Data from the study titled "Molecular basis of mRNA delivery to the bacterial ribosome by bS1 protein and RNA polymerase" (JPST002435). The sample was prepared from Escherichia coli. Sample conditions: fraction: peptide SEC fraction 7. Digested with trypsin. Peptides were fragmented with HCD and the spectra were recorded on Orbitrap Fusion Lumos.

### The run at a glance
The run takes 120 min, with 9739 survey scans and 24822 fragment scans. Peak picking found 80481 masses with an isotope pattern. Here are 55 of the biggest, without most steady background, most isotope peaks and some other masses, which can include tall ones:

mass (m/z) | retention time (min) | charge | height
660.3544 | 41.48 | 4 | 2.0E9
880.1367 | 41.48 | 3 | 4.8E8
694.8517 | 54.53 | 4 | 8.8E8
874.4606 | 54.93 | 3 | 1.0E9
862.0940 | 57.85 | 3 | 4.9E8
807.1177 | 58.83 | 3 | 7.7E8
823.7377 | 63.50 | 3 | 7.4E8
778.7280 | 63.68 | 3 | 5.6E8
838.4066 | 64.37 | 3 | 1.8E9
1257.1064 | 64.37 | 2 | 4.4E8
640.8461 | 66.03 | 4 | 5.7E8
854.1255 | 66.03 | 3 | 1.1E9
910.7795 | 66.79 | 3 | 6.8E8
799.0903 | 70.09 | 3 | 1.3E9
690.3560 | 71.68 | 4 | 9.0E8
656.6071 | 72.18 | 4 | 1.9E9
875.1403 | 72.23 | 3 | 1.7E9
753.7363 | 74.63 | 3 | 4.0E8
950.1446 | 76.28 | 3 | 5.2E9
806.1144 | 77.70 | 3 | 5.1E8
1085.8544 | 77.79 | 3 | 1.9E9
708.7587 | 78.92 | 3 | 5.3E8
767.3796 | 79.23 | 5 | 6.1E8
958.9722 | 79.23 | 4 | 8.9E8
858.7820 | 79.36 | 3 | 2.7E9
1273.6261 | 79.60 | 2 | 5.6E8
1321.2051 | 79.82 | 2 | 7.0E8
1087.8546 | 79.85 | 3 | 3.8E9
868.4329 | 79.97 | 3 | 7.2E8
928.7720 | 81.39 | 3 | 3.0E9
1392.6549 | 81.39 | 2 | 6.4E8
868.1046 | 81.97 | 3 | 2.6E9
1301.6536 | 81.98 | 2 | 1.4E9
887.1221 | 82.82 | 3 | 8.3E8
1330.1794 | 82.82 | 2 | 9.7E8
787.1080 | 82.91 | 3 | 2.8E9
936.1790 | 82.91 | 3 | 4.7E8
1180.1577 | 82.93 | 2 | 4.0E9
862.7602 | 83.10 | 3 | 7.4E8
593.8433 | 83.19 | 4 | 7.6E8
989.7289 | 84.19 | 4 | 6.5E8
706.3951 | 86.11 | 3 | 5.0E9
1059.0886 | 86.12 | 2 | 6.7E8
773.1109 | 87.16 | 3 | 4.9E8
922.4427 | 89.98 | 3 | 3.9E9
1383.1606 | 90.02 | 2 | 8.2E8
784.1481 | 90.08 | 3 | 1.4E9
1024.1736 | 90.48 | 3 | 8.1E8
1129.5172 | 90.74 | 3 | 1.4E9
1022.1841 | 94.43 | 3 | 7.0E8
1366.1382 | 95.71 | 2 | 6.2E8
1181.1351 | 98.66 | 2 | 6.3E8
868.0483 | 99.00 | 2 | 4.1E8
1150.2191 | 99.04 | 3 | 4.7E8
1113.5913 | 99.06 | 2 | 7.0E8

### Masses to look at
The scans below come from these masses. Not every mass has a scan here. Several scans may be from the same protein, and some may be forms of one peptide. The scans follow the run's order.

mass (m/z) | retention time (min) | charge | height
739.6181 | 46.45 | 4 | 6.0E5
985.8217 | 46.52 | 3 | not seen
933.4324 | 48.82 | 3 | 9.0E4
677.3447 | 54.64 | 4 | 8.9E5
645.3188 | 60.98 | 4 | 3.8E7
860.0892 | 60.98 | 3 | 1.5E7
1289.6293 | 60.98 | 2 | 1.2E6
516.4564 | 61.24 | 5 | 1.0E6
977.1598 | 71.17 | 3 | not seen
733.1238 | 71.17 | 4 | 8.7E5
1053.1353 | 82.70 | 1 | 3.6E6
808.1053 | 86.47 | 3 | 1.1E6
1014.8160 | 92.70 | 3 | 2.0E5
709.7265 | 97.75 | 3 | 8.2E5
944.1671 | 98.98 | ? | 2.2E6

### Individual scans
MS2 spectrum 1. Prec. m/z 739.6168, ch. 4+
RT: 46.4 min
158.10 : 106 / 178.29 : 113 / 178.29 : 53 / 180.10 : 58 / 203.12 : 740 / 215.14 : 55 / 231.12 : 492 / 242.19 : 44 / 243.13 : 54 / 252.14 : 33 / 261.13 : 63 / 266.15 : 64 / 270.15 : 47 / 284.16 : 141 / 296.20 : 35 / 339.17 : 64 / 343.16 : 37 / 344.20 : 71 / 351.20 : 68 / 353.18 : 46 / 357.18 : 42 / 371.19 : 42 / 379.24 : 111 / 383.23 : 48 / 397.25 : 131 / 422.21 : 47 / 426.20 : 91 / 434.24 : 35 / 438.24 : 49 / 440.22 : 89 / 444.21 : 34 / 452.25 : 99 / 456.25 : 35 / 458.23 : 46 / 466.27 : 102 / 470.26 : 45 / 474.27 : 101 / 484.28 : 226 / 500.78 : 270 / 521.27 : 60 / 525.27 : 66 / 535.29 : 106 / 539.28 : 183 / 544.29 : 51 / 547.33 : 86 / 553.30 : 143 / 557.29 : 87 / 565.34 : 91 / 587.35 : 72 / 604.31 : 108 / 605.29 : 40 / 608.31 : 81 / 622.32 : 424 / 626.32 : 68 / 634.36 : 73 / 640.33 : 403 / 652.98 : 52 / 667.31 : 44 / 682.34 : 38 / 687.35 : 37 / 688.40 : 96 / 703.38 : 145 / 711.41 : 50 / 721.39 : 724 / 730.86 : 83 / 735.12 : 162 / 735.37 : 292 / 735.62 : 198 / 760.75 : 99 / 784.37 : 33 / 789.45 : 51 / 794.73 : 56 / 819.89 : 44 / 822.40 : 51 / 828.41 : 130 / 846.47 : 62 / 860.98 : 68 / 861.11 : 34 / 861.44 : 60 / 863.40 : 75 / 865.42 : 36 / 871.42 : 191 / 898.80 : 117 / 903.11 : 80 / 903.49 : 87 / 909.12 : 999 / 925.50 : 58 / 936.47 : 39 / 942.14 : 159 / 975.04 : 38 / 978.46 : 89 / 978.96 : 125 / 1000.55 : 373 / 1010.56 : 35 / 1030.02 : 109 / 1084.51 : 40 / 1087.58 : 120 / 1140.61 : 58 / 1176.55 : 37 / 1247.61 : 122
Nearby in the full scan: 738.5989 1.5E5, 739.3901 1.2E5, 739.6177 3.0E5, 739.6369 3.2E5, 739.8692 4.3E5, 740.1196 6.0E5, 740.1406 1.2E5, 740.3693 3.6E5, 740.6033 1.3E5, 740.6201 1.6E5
Marked peaks: 474.27 y4 | 587.35 y5 | 688.40 y6 | 789.45 y7 | 846.47 y8 | 903.49 y9 | 452.25 y9 2+ | 1000.55 y10 | 500.78 y10 2+ | 1087.58 y11 | 544.29 y11 2+ | 1247.61 y12 | 1030.02 y20 2+ | 794.73 y23 3+ | 828.41 y24 3+ | 871.42 y25 3+ | 909.12 y26 3+ | 942.14 y27 3+ | 231.12 b2 | 344.20 b3 | 978.46 b18 2+ | 535.29 y11-H2O 2+ | 730.86 b14-H2O 2+ | 1176.55 b23-NH3 2+ | 203.12 a2 | 735.12 p-H2O 4+ | 735.37 p-NH3 4+ | 215.14 int(TI) | 242.19 int(LK) | 243.13 int(LE) | 735.62 p-NH3 4+ M+1 | 978.96 b18 2+ M+1
Peptide matches:
* MVLETGEHPGALKDMVC(cam)SPGGTTIEAVR | confident
From: Pyrroline-5-carboxylate reductase (proC, P0A9L8)

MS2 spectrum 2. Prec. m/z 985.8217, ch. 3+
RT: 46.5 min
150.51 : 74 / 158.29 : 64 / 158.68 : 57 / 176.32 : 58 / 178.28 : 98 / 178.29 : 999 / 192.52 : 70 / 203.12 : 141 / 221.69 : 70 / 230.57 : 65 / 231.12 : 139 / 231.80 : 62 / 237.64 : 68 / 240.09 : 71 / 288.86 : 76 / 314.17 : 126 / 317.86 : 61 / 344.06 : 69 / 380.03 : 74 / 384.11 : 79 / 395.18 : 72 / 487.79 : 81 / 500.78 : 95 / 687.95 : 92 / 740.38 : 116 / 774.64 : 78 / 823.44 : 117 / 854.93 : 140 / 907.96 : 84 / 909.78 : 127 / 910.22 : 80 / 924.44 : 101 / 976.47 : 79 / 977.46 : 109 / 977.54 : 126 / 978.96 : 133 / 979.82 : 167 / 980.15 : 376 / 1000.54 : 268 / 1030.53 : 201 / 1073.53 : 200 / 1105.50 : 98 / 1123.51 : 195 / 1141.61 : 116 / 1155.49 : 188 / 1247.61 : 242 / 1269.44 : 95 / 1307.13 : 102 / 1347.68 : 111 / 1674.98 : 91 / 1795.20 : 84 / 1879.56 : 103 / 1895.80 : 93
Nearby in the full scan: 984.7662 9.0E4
Same neutral mass as scan 1, in a different charge state and at about the same time. The peaks in common include scan 1's b2, y10, y10 2+ and y12.
Marked peaks: 237.64 y4 2+ | 1000.54 y10 | 500.78 y10 2+ | 1247.61 y12 | 231.12 b2 | 854.93 b16 2+ | 203.12 a2 | 979.82 p-H2O 3+ | 980.15 p-NH3 3+ | 314.17 int(IEA)
Peptide matches:
* MVLETGEHPGALKDMVC(cam)SPGGTTIEAVR | tentative
From: Pyrroline-5-carboxylate reductase (proC, P0A9L8), if the peptide is right

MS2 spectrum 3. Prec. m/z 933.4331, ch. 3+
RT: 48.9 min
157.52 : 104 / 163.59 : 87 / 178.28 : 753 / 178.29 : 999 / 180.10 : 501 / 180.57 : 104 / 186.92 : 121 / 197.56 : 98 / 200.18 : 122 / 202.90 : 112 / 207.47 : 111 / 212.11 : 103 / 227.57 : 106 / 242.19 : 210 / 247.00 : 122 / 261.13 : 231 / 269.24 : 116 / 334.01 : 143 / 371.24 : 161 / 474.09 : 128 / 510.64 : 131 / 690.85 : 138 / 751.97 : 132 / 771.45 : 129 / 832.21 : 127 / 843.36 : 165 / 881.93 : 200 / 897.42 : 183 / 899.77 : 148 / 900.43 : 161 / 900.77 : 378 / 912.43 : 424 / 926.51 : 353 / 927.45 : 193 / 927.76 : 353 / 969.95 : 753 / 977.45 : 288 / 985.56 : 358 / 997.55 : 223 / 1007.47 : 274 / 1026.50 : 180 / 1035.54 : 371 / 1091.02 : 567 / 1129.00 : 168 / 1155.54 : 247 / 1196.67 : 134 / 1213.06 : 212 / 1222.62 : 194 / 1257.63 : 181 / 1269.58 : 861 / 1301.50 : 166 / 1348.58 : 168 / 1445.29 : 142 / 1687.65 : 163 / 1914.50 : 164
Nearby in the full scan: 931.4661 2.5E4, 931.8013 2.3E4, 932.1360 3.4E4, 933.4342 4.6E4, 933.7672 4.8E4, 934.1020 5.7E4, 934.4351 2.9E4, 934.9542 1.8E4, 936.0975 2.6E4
Marked peaks: 371.24 y3 | 926.51 y9 | 997.55 y10 | 1257.63 y12 | 969.95 y18 2+ | 1026.50 y19 2+ | 1091.02 y20 2+ | 1155.54 y21 2+ | 1269.58 y23 2+ | 261.13 b2 | 843.36 b7-NH3 | 927.76 p-NH3 3+
Peptide matches:
* LM(ox)NNEEISEEAQHEMAAEAGINPVR | fairly confident
From: Uncharacterized protein YmjA (ymjA, P0ACV8)

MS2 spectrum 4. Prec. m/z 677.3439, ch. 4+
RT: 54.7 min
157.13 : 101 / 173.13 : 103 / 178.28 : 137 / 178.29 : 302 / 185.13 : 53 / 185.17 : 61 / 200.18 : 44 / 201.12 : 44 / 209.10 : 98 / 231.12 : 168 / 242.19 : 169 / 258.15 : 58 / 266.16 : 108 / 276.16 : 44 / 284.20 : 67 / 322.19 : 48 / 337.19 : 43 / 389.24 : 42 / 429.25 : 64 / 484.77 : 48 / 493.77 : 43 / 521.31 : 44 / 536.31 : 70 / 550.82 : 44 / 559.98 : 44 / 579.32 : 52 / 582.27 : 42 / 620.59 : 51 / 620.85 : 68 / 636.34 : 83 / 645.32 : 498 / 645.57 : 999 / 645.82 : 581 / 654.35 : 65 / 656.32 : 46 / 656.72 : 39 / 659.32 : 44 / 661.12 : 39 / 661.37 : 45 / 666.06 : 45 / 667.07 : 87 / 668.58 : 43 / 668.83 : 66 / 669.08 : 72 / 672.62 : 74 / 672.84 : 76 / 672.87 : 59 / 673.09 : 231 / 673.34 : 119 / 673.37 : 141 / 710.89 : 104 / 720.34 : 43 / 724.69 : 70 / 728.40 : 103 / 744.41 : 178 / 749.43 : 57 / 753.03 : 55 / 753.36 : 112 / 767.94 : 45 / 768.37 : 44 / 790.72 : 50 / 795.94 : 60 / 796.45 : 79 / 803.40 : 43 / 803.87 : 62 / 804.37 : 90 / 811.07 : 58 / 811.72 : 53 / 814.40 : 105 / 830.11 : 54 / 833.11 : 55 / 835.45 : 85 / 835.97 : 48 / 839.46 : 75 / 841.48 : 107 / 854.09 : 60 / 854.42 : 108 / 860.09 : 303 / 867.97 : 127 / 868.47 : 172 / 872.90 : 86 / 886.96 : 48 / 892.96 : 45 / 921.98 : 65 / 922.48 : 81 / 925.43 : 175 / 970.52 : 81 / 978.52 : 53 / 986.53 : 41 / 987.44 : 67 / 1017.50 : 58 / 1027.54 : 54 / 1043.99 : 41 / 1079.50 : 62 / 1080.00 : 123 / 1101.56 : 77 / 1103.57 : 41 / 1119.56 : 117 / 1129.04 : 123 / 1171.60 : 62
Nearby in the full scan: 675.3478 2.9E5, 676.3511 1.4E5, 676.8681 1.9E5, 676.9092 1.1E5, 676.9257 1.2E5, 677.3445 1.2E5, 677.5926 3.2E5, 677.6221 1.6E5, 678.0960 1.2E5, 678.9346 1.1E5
Marked peaks: 276.16 y2 | 389.24 y3 | 536.31 y4 | 673.37 y5 | 337.19 y5 2+ | 744.41 y6 | 429.25 y7 2+ | 986.53 y8 | 493.77 y8 2+ | 1101.56 y9 | 803.87 y13 2+ | 987.44 y16 2+ | 1043.99 y17 2+ | 1079.50 y18 2+ | 1129.04 y19 2+ | 753.03 y19 3+ | 790.72 y20 3+ | 814.40 y21 3+ | 860.09 y22 3+ | 645.32 y22 4+ | 266.16 b2 | 550.82 b10 2+ | 803.40 b14 2+ | 925.43 b16 2+ | 1017.50 b18 2+ | 811.07 b21 3+ | 854.09 b22 3+ | 258.15 y2-H2O | 484.77 y8-H2O 2+ | 672.84 p-H2O 4+ | 673.09 p-NH3 4+ | 284.20 int(AIV) | 322.19 int(HAI) | 645.57 y22 4+ M+1 | 645.82 y22 4+ M+2 | 673.34 p-NH3 4+ M+1 | 753.36 y19 3+ M+1 | 804.37 y13 2+ M+1 | 854.42 b22 3+ M+1 | 1080.00 y18 2+ M+1
Peptide matches:
* KHAIVAITEHMC(cam)DVDELAHFIEK | confident
From: ATP-dependent 6-phosphofructokinase isozyme 1 (pfkA, P0A797)

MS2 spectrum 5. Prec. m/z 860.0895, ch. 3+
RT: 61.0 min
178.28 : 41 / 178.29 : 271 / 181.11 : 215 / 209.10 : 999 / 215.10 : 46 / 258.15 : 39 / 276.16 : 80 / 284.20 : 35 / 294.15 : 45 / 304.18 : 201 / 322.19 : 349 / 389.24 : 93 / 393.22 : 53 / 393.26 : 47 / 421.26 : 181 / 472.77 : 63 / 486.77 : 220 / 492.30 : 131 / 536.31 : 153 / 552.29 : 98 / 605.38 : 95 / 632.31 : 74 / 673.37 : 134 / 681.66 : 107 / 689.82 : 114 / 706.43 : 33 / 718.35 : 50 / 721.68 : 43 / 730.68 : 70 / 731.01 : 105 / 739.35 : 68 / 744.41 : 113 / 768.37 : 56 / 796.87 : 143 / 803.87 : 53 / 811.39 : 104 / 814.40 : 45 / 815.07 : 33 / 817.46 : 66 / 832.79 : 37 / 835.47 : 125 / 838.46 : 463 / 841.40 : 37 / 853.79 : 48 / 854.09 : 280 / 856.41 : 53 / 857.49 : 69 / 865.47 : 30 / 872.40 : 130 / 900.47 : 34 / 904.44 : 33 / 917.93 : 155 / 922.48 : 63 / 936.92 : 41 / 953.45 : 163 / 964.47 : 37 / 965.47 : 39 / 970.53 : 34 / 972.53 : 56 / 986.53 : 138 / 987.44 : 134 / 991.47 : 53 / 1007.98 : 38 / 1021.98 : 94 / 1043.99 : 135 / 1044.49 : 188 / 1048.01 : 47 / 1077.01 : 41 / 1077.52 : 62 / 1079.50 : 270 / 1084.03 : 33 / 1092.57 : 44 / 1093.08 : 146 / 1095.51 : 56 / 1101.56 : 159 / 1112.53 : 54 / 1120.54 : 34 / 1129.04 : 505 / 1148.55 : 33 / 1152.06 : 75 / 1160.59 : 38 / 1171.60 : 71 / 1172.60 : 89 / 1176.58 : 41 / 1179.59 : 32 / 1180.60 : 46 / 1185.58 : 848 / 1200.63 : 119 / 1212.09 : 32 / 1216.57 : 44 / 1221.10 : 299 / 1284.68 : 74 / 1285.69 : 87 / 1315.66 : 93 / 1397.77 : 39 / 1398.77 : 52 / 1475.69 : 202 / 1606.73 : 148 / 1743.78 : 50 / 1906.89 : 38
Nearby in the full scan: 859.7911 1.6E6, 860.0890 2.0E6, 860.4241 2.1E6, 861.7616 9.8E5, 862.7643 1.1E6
Against scan 4, this peptide measures about 128.10 Da lighter. The peaks in common include scan 4's y8, y9, y13 2+, y16 2+, y17 2+, y18 2+, y19 2+ and y21 3+. Shifted by that mass, divided by the ion's charge: that scan's b10 2+ to 486.77 (b9 2+ here), b14 2+ to 739.35 (b13 2+ here), b18 2+ to 953.45 (b17 2+ here).
Marked peaks: 276.16 y2 | 389.24 y3 | 536.31 y4 | 673.37 y5 | 744.41 y6 | 857.49 y7 | 986.53 y8 | 1101.56 y9 | 1200.63 y10 | 1315.66 y11 | 1475.69 y12 | 1606.73 y13 | 803.87 y13 2+ | 1743.78 y14 | 872.40 y14 2+ | 936.92 y15 2+ | 987.44 y16 2+ | 1043.99 y17 2+ | 1079.50 y18 2+ | 1129.04 y19 2+ | 1185.58 y20 2+ | 1221.10 y21 2+ | 814.40 y21 3+ | 209.10 b2 | 322.19 b3 | 421.26 b4 | 492.30 b5 | 605.38 b6 | 706.43 b7 | 835.47 b8 | 972.53 b9 | 486.77 b9 2+ | 552.29 b10 2+ | 632.31 b11 2+ | 689.82 b12 2+ | 739.35 b13 2+ | 796.87 b14 2+ | 917.93 b16 2+ | 953.45 b17 2+ | 1021.98 b18 2+ | 1095.51 b19 2+ | 1152.06 b20 2+ | 1216.57 b21 2+ | 258.15 y2-H2O | 1120.54 y19-NH3 2+ | 1176.58 y20-H2O 2+ | 1212.09 y21-H2O 2+ | 304.18 b3-H2O | 817.46 b8-H2O | 181.11 a2 | 393.26 a4 | 854.09 p-H2O 3+ | 215.10 int(DV) | 284.20 int(AIV) | 1044.49 y17 2+ M+1
Peptide matches:
* HAIVAITEHMC(cam)DVDELAHFIEK | confident
From: ATP-dependent 6-phosphofructokinase isozyme 1 (pfkA, P0A797)
Probably co-isolated: SLLREEIEGSGILSKDDIIDVM(ox)K (3+, m/z 859.46): 294.15 y2 | 393.22 y3 | 964.47 y8 | 970.53 b8 | 1092.57 y9 | 1171.60 b11 | 1179.59 y10 | 1284.68 b12 | 1397.77 b13

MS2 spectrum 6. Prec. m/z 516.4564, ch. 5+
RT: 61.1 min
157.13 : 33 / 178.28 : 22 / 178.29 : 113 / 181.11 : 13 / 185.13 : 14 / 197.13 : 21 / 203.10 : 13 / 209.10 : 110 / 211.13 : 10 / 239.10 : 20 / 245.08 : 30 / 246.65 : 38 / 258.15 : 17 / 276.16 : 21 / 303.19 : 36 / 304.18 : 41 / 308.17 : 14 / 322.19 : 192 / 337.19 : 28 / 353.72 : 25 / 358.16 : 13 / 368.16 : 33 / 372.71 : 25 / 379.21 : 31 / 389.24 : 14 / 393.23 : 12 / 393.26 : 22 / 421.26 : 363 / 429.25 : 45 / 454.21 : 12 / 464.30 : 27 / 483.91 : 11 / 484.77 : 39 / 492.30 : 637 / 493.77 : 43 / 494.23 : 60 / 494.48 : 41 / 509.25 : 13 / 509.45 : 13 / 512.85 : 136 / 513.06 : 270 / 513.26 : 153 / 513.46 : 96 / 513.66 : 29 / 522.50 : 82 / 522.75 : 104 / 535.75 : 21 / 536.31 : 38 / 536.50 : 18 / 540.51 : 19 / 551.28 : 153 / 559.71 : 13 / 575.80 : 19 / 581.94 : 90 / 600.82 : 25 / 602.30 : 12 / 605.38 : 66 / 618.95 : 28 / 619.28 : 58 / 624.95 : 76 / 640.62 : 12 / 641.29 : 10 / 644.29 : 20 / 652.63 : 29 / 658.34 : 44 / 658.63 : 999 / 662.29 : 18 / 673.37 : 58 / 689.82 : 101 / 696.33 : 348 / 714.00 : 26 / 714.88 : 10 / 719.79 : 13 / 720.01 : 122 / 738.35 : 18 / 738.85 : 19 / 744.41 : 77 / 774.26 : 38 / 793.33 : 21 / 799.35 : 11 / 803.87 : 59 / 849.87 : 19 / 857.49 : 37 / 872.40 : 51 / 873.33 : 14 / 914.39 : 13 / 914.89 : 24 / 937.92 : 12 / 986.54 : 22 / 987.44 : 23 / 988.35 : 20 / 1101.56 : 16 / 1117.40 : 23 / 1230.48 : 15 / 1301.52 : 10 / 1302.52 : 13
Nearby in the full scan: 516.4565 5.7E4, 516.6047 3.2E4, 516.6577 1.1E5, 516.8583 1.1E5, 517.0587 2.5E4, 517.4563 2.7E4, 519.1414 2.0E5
Same neutral mass as scan 5, in a different charge state and at about the same time. The peaks in common include that scan's y5, y6, y7, y8, y9, y13 2+, y14 2+ and y16 2+.
Marked peaks: 276.16 y2 | 389.24 y3 | 536.31 y4 | 673.37 y5 | 337.19 y5 2+ | 744.41 y6 | 372.71 y6 2+ | 857.49 y7 | 429.25 y7 2+ | 986.54 y8 | 493.77 y8 2+ | 1101.56 y9 | 551.28 y9 2+ | 600.82 y10 2+ | 658.34 y11 2+ | 738.35 y12 2+ | 803.87 y13 2+ | 872.40 y14 2+ | 581.94 y14 3+ | 624.95 y15 3+ | 987.44 y16 2+ | 658.63 y16 3+ | 696.33 y17 3+ | 720.01 y18 3+ | 209.10 b2 | 322.19 b3 | 421.26 b4 | 211.13 b4 2+ | 492.30 b5 | 246.65 b5 2+ | 605.38 b6 | 303.19 b6 2+ | 353.72 b7 2+ | 689.82 b12 2+ | 258.15 y2-H2O | 484.77 y8-H2O 2+ | 304.18 b3-H2O | 181.11 a2 | 393.26 a4 | 464.30 a5 | 512.85 p-H2O 5+ | 513.06 p-NH3 5+ | 157.13 int(AI-CO) | 185.13 int(AI) | 245.08 int(DE) | 358.16 int(DEL) | 368.16 int(TEH) | 513.26 p-NH3 5+ M+1 | 513.46 p-NH3 5+ M+2 | 513.66 p-NH3 5+ M+3 | 738.85 y12 2+ M+1
Peptide matches:
* HAIVAITEHMC(cam)DVDELAHFIEK | confident
From: ATP-dependent 6-phosphofructokinase isozyme 1 (pfkA, P0A797)

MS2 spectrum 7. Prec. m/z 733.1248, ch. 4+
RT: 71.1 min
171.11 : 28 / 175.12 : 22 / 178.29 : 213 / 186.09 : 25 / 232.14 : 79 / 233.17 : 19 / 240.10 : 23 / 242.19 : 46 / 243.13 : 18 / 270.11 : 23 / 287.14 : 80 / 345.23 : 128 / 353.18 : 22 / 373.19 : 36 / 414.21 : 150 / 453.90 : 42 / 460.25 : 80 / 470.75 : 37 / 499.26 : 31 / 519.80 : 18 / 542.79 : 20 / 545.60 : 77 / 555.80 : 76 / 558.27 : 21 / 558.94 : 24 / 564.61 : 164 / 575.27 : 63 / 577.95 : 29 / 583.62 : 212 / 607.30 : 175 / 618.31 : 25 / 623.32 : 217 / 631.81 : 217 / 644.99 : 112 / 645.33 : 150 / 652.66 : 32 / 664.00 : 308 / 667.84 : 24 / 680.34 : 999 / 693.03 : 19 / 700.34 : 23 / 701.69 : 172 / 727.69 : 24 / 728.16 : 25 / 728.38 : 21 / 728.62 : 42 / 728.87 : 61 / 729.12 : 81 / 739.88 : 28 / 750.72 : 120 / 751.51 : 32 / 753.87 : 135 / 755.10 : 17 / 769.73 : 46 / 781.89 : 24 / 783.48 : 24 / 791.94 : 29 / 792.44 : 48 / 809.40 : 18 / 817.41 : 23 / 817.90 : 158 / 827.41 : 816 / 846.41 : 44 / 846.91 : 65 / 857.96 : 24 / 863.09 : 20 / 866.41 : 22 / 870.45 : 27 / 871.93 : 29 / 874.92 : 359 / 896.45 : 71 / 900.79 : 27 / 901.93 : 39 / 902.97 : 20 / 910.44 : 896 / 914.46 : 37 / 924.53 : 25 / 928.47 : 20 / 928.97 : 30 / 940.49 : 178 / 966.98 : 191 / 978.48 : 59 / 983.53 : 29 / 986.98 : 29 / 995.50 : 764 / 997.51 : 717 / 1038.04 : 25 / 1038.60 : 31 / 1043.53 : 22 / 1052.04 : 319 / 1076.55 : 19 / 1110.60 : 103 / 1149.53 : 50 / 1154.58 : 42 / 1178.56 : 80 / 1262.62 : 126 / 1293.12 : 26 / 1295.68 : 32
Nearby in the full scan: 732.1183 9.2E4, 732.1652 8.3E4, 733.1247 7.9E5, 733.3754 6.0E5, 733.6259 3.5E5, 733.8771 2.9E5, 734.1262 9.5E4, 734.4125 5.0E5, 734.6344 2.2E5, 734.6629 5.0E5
Marked peaks: 175.12 y1 | 232.14 y2 | 345.23 y3 | 460.25 y4 | 623.32 y5 | 680.34 y6 | 827.41 y7 | 414.21 y7 2+ | 940.49 y8 | 470.75 y8 2+ | 997.51 y9 | 499.26 y9 2+ | 1110.60 y10 | 555.80 y10 2+ | 1295.68 y13 | 1149.53 b10 | 575.27 b10 2+ | 1262.62 b11 | 631.81 b11 2+ | 453.90 b12 3+ | 753.87 b13 2+ | 817.90 b14 2+ | 545.60 b14 3+ | 846.41 b15 2+ | 564.61 b15 3+ | 874.92 b16 2+ | 583.62 b16 3+ | 910.44 b17 2+ | 607.30 b17 3+ | 966.98 b18 2+ | 644.99 b18 3+ | 995.50 b19 2+ | 664.00 b19 3+ | 1052.04 b20 2+ | 701.69 b20 3+ | 750.72 b21 3+ | 769.73 b22 3+ | 1293.12 b24 2+ | 809.40 y7-H2O | 866.41 b16-NH3 2+ | 901.93 b17-NH3 2+ | 986.98 b19-NH3 2+ | 1043.53 b20-NH3 2+ | 728.62 p-H2O 4+ | 728.87 p-NH3 4+ | 171.11 int(LG) | 186.09 int(QG) | 373.19 int(PFQ) | 558.27 int(PFQGGA) | 645.33 b18 3+ M+1 | 729.12 p-NH3 4+ M+1 | 846.91 b15 2+ M+1
Peptide matches:
* ADIRPTHNEDLPFQGGALGLFGYDLGR | confident
From: Aminodeoxychorismate synthase component 1 (pabB, P05041)

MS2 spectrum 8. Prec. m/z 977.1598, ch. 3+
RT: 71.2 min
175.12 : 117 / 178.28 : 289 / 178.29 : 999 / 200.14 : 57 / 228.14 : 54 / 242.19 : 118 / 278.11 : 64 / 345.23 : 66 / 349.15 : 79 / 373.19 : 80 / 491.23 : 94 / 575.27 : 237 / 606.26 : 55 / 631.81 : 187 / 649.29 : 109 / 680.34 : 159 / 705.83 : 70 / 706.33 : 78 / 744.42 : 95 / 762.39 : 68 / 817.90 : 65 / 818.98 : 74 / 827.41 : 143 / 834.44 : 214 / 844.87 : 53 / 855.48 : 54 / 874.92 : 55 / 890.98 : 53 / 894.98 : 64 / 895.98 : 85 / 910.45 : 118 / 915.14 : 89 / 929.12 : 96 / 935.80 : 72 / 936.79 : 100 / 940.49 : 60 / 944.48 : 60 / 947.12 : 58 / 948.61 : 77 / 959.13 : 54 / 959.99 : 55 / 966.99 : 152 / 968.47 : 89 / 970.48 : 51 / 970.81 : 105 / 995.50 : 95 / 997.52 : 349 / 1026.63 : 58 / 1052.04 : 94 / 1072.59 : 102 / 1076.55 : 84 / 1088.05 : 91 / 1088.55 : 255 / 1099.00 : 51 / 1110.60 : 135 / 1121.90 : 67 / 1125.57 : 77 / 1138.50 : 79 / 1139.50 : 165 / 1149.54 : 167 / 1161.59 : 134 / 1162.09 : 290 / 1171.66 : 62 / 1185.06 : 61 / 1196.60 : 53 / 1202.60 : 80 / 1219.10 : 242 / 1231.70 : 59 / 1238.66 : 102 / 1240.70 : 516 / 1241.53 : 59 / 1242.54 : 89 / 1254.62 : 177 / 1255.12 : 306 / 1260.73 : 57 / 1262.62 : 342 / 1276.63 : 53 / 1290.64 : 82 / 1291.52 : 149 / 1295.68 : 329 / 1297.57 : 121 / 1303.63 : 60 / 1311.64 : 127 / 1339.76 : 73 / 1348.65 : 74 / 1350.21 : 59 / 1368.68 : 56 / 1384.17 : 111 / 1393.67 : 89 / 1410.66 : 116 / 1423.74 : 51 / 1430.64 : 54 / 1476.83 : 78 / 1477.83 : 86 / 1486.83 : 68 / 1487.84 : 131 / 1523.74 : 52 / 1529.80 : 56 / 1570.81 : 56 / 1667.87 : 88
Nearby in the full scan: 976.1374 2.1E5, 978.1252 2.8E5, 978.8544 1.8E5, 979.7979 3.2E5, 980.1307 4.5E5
The same neutral mass as scan 7, at another charge and at about the same time. Recurring here: that scan's y1, y3, y6, y7, y8, y9, y10 and y13.
Marked peaks: 175.12 y1 | 345.23 y3 | 680.34 y6 | 827.41 y7 | 940.49 y8 | 997.52 y9 | 1110.60 y10 | 1238.66 y12 | 1295.68 y13 | 1423.74 y14 | 1570.81 y15 | 1667.87 y16 | 834.44 y16 2+ | 890.98 y17 2+ | 915.14 y25 3+ | 1149.54 b10 | 575.27 b10 2+ | 1262.62 b11 | 631.81 b11 2+ | 817.90 b14 2+ | 874.92 b16 2+ | 910.45 b17 2+ | 966.99 b18 2+ | 995.50 b19 2+ | 1052.04 b20 2+ | 1125.57 b21 2+ | 373.19 int(PFQ)
Peptide matches:
* ADIRPTHNEDLPFQGGALGLFGYDLGR | confident
From: Aminodeoxychorismate synthase component 1 (pabB, P05041)

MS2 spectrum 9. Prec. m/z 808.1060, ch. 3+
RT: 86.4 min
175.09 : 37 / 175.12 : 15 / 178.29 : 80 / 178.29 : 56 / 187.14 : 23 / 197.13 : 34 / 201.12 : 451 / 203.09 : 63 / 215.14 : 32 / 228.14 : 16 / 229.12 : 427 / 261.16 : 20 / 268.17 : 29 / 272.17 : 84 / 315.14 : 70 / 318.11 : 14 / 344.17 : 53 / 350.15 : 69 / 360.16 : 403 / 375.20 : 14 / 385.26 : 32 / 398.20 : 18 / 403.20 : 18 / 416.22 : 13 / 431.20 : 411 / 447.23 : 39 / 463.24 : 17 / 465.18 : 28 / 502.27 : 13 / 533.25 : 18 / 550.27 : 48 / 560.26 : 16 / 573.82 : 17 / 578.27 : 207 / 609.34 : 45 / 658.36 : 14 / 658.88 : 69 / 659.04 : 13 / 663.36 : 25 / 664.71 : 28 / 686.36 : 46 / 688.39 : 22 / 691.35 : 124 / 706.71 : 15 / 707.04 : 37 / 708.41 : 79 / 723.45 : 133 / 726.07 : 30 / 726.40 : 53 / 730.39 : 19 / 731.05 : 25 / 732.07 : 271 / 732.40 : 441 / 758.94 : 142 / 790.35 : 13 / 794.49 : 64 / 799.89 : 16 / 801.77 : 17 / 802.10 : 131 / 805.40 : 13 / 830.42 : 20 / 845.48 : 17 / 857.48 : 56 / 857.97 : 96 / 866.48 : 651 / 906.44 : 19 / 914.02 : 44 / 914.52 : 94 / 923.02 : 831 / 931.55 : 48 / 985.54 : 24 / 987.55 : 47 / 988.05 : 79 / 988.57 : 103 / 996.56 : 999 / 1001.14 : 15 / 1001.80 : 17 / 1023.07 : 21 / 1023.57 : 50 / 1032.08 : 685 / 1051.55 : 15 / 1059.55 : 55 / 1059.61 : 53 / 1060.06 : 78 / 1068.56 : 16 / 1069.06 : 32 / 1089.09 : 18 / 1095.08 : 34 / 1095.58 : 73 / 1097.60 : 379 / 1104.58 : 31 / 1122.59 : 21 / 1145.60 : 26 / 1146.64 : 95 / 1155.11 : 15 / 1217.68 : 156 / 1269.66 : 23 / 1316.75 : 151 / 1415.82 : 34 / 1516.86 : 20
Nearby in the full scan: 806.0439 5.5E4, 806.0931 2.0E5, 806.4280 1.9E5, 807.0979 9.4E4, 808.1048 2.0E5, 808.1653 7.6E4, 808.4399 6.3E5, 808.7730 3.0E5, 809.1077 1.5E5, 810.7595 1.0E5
Marked peaks: 175.12 y1 | 272.17 y2 | 385.26 y3 | 723.45 y6 | 794.49 y7 | 931.55 y8 | 988.57 y9 | 1059.61 y10 | 1146.64 y11 | 573.82 y11 2+ | 1217.68 y12 | 609.34 y12 2+ | 1316.75 y13 | 658.88 y13 2+ | 1415.82 y14 | 708.41 y14 2+ | 1516.86 y15 | 758.94 y15 2+ | 866.48 y17 2+ | 923.02 y18 2+ | 996.56 y19 2+ | 1032.08 y20 2+ | 688.39 y20 3+ | 1097.60 y21 2+ | 732.07 y21 3+ | 229.12 b2 | 360.16 b3 | 431.20 b4 | 578.27 b5 | 691.35 b6 | 805.40 b7 | 906.44 b8 | 857.48 y17-H2O 2+ | 857.97 y17-NH3 2+ | 914.02 y18-H2O 2+ | 987.55 y19-H2O 2+ | 988.05 y19-NH3 2+ | 1023.07 y20-H2O 2+ | 1023.57 y20-NH3 2+ | 1089.09 y21-NH3 2+ | 560.26 b5-H2O | 201.12 a2 | 403.20 a4 | 550.27 a5 | 663.36 a6 | 802.10 p-H2O 3+ | 175.09 int(MA-CO) | 203.09 int(MA) | 228.14 int(LN) | 261.16 int(FL) | 350.15 int(MAF) | 375.20 int(FLN) | 416.22 int(NTTV) | 463.24 int(IMAF) | 732.40 y21 3+ M+1 | 914.52 y18-H2O 2+ M+1
Peptide matches:
* DIMAFLNTTVVASAGHAPQILPR | confident
From: Nuclease SbcCD subunit D (sbcD, P0AG77)

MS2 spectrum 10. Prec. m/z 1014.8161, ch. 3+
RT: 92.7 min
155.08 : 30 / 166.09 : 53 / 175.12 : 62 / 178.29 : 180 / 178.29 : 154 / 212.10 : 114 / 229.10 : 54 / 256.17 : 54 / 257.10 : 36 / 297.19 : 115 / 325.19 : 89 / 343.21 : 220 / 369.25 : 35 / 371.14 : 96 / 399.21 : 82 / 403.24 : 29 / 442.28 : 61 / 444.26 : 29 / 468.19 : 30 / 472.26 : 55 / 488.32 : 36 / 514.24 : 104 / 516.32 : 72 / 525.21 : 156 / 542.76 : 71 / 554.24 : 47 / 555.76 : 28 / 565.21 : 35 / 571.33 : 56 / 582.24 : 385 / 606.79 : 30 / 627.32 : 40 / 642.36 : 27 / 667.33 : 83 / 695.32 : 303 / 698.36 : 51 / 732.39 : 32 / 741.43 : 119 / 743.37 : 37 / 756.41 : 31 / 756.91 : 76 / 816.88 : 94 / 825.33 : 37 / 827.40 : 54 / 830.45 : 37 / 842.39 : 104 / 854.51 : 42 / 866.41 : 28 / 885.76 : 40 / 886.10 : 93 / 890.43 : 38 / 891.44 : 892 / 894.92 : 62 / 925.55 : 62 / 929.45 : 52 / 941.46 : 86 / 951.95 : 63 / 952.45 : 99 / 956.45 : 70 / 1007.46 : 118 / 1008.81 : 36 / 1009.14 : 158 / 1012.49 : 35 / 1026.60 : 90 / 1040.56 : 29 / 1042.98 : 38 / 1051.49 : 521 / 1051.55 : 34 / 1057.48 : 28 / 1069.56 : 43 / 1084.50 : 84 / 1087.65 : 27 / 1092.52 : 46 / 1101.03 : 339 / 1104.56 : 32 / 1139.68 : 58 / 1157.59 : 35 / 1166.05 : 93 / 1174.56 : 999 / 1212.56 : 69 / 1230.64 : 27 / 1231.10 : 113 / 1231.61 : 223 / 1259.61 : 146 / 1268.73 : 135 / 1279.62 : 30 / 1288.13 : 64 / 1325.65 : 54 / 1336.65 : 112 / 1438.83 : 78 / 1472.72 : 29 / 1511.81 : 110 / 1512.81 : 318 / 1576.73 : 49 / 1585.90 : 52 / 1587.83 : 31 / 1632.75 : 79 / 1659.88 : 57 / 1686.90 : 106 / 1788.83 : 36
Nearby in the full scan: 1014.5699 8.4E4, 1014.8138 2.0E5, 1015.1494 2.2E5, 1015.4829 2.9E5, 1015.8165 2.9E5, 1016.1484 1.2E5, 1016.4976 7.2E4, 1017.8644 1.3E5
Marked peaks: 175.12 y1 | 399.21 y3 | 514.24 y4 | 627.32 y5 | 698.36 y6 | 827.40 y7 | 956.45 y8 | 1084.50 y9 | 542.76 y9 2+ | 1212.56 y10 | 606.79 y10 2+ | 1325.65 y11 | 1472.72 y12 | 1632.75 y13 | 816.88 y13 2+ | 866.41 y14 2+ | 1788.83 y15 | 894.92 y15 2+ | 951.95 y16 2+ | 1051.49 y18 2+ | 1101.03 y19 2+ | 1174.56 y20 2+ | 1231.10 y21 2+ | 1259.61 y22 2+ | 1288.13 y23 2+ | 1336.65 y24 2+ | 891.44 y24 3+ | 929.45 y25 3+ | 257.10 b2 | 371.14 b3 | 468.19 b4 | 525.21 b5 | 582.24 b6 | 695.32 b7 | 842.39 b8 | 941.46 b9 | 1012.49 b10 | 1007.46 y17-NH3 2+ | 1042.98 y18-NH3 2+ | 1092.52 y19-NH3 2+ | 1166.05 y20-NH3 2+ | 1279.62 y23-NH3 2+ | 565.21 b6-NH3 | 229.10 a2 | 554.24 a6 | 667.33 a7 | 1008.81 p-H2O 3+ | 1009.14 p-NH3 3+ | 155.08 int(PG) | 212.10 int(NP) | 325.19 int(LNP) | 472.26 int(PGGIF) | 571.33 int(PGGIFV) | 952.45 y16 2+ M+1 | 1231.61 y21 2+ M+1
Peptide matches:
* C(pyrocam)LNPGGIFVAQNGVC(cam)FLQQEEAIDSHR | leaning
From: Polyamine aminopropyltransferase (speE, P66834), if the peptide is right

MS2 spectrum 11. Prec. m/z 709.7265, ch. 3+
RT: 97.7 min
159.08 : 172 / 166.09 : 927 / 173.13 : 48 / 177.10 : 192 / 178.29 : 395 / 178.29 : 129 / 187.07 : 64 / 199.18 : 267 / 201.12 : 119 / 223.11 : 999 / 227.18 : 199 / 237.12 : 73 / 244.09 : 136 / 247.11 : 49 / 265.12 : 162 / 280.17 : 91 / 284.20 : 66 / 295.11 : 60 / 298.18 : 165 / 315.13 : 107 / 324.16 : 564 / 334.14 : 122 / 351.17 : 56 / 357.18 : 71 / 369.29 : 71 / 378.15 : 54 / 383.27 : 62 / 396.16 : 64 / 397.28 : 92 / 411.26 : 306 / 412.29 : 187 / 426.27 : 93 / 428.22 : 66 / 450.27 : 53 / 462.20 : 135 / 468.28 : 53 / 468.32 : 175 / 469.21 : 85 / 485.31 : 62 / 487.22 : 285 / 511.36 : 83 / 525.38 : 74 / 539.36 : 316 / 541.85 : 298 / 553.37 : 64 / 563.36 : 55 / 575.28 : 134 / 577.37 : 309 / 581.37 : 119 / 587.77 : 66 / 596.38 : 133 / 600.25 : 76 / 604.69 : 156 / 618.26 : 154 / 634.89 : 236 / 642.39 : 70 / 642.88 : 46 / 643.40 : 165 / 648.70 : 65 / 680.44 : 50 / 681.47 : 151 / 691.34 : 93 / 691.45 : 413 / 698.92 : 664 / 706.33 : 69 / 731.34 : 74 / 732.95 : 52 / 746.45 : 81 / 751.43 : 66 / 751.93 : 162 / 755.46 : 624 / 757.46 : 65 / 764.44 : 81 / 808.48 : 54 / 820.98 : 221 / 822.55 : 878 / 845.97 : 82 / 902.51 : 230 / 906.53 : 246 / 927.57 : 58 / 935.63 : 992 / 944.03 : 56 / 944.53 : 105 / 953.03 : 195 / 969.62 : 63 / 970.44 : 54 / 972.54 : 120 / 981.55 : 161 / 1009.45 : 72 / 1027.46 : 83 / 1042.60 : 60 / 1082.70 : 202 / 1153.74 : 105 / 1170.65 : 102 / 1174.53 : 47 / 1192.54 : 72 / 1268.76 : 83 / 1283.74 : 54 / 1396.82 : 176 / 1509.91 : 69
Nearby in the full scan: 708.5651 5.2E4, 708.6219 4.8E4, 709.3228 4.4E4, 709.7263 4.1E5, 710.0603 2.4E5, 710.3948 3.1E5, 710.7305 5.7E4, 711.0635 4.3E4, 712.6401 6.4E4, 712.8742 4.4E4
Marked peaks: no ion series assigned
Peptide matches: no peptide assigned

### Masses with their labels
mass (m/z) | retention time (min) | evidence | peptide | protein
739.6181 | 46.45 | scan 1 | MVLETGEHPGALKDMVC(cam)SPGGTTIEAVR | proC
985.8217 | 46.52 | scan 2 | MVLETGEHPGALKDMVC(cam)SPGGTTIEAVR (uncertain) | proC, if the peptide is right
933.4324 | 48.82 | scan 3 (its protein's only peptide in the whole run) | LM(ox)NNEEISEEAQHEMAAEAGINPVR | ymjA (rests on one peptide)
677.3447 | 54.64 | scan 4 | KHAIVAITEHMC(cam)DVDELAHFIEK | pfkA
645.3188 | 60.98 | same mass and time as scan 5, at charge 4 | HAIVAITEHMC(cam)DVDELAHFIEK | pfkA
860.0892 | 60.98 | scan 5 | HAIVAITEHMC(cam)DVDELAHFIEK | pfkA
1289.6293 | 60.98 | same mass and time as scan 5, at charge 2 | HAIVAITEHMC(cam)DVDELAHFIEK | pfkA
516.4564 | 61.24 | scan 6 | HAIVAITEHMC(cam)DVDELAHFIEK | pfkA
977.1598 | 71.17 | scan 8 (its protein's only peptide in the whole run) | ADIRPTHNEDLPFQGGALGLFGYDLGR | pabB (rests on one peptide)
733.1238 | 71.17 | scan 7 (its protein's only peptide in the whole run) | ADIRPTHNEDLPFQGGALGLFGYDLGR | pabB (rests on one peptide)
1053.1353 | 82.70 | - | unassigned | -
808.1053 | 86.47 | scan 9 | DIMAFLNTTVVASAGHAPQILPR | sbcD
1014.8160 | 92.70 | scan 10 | C(pyrocam)LNPGGIFVAQNGVC(cam)FLQQEEAIDSHR (uncertain) | speE, if the peptide is right
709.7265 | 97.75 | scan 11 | unassigned | -
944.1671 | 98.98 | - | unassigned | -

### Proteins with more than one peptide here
- Scans 4, 5 and 6: 2 peptides of ATP-dependent 6-phosphofructokinase isozyme 1 (pfkA, P0A797). These scans cover residues 215-237 of its 320 residues.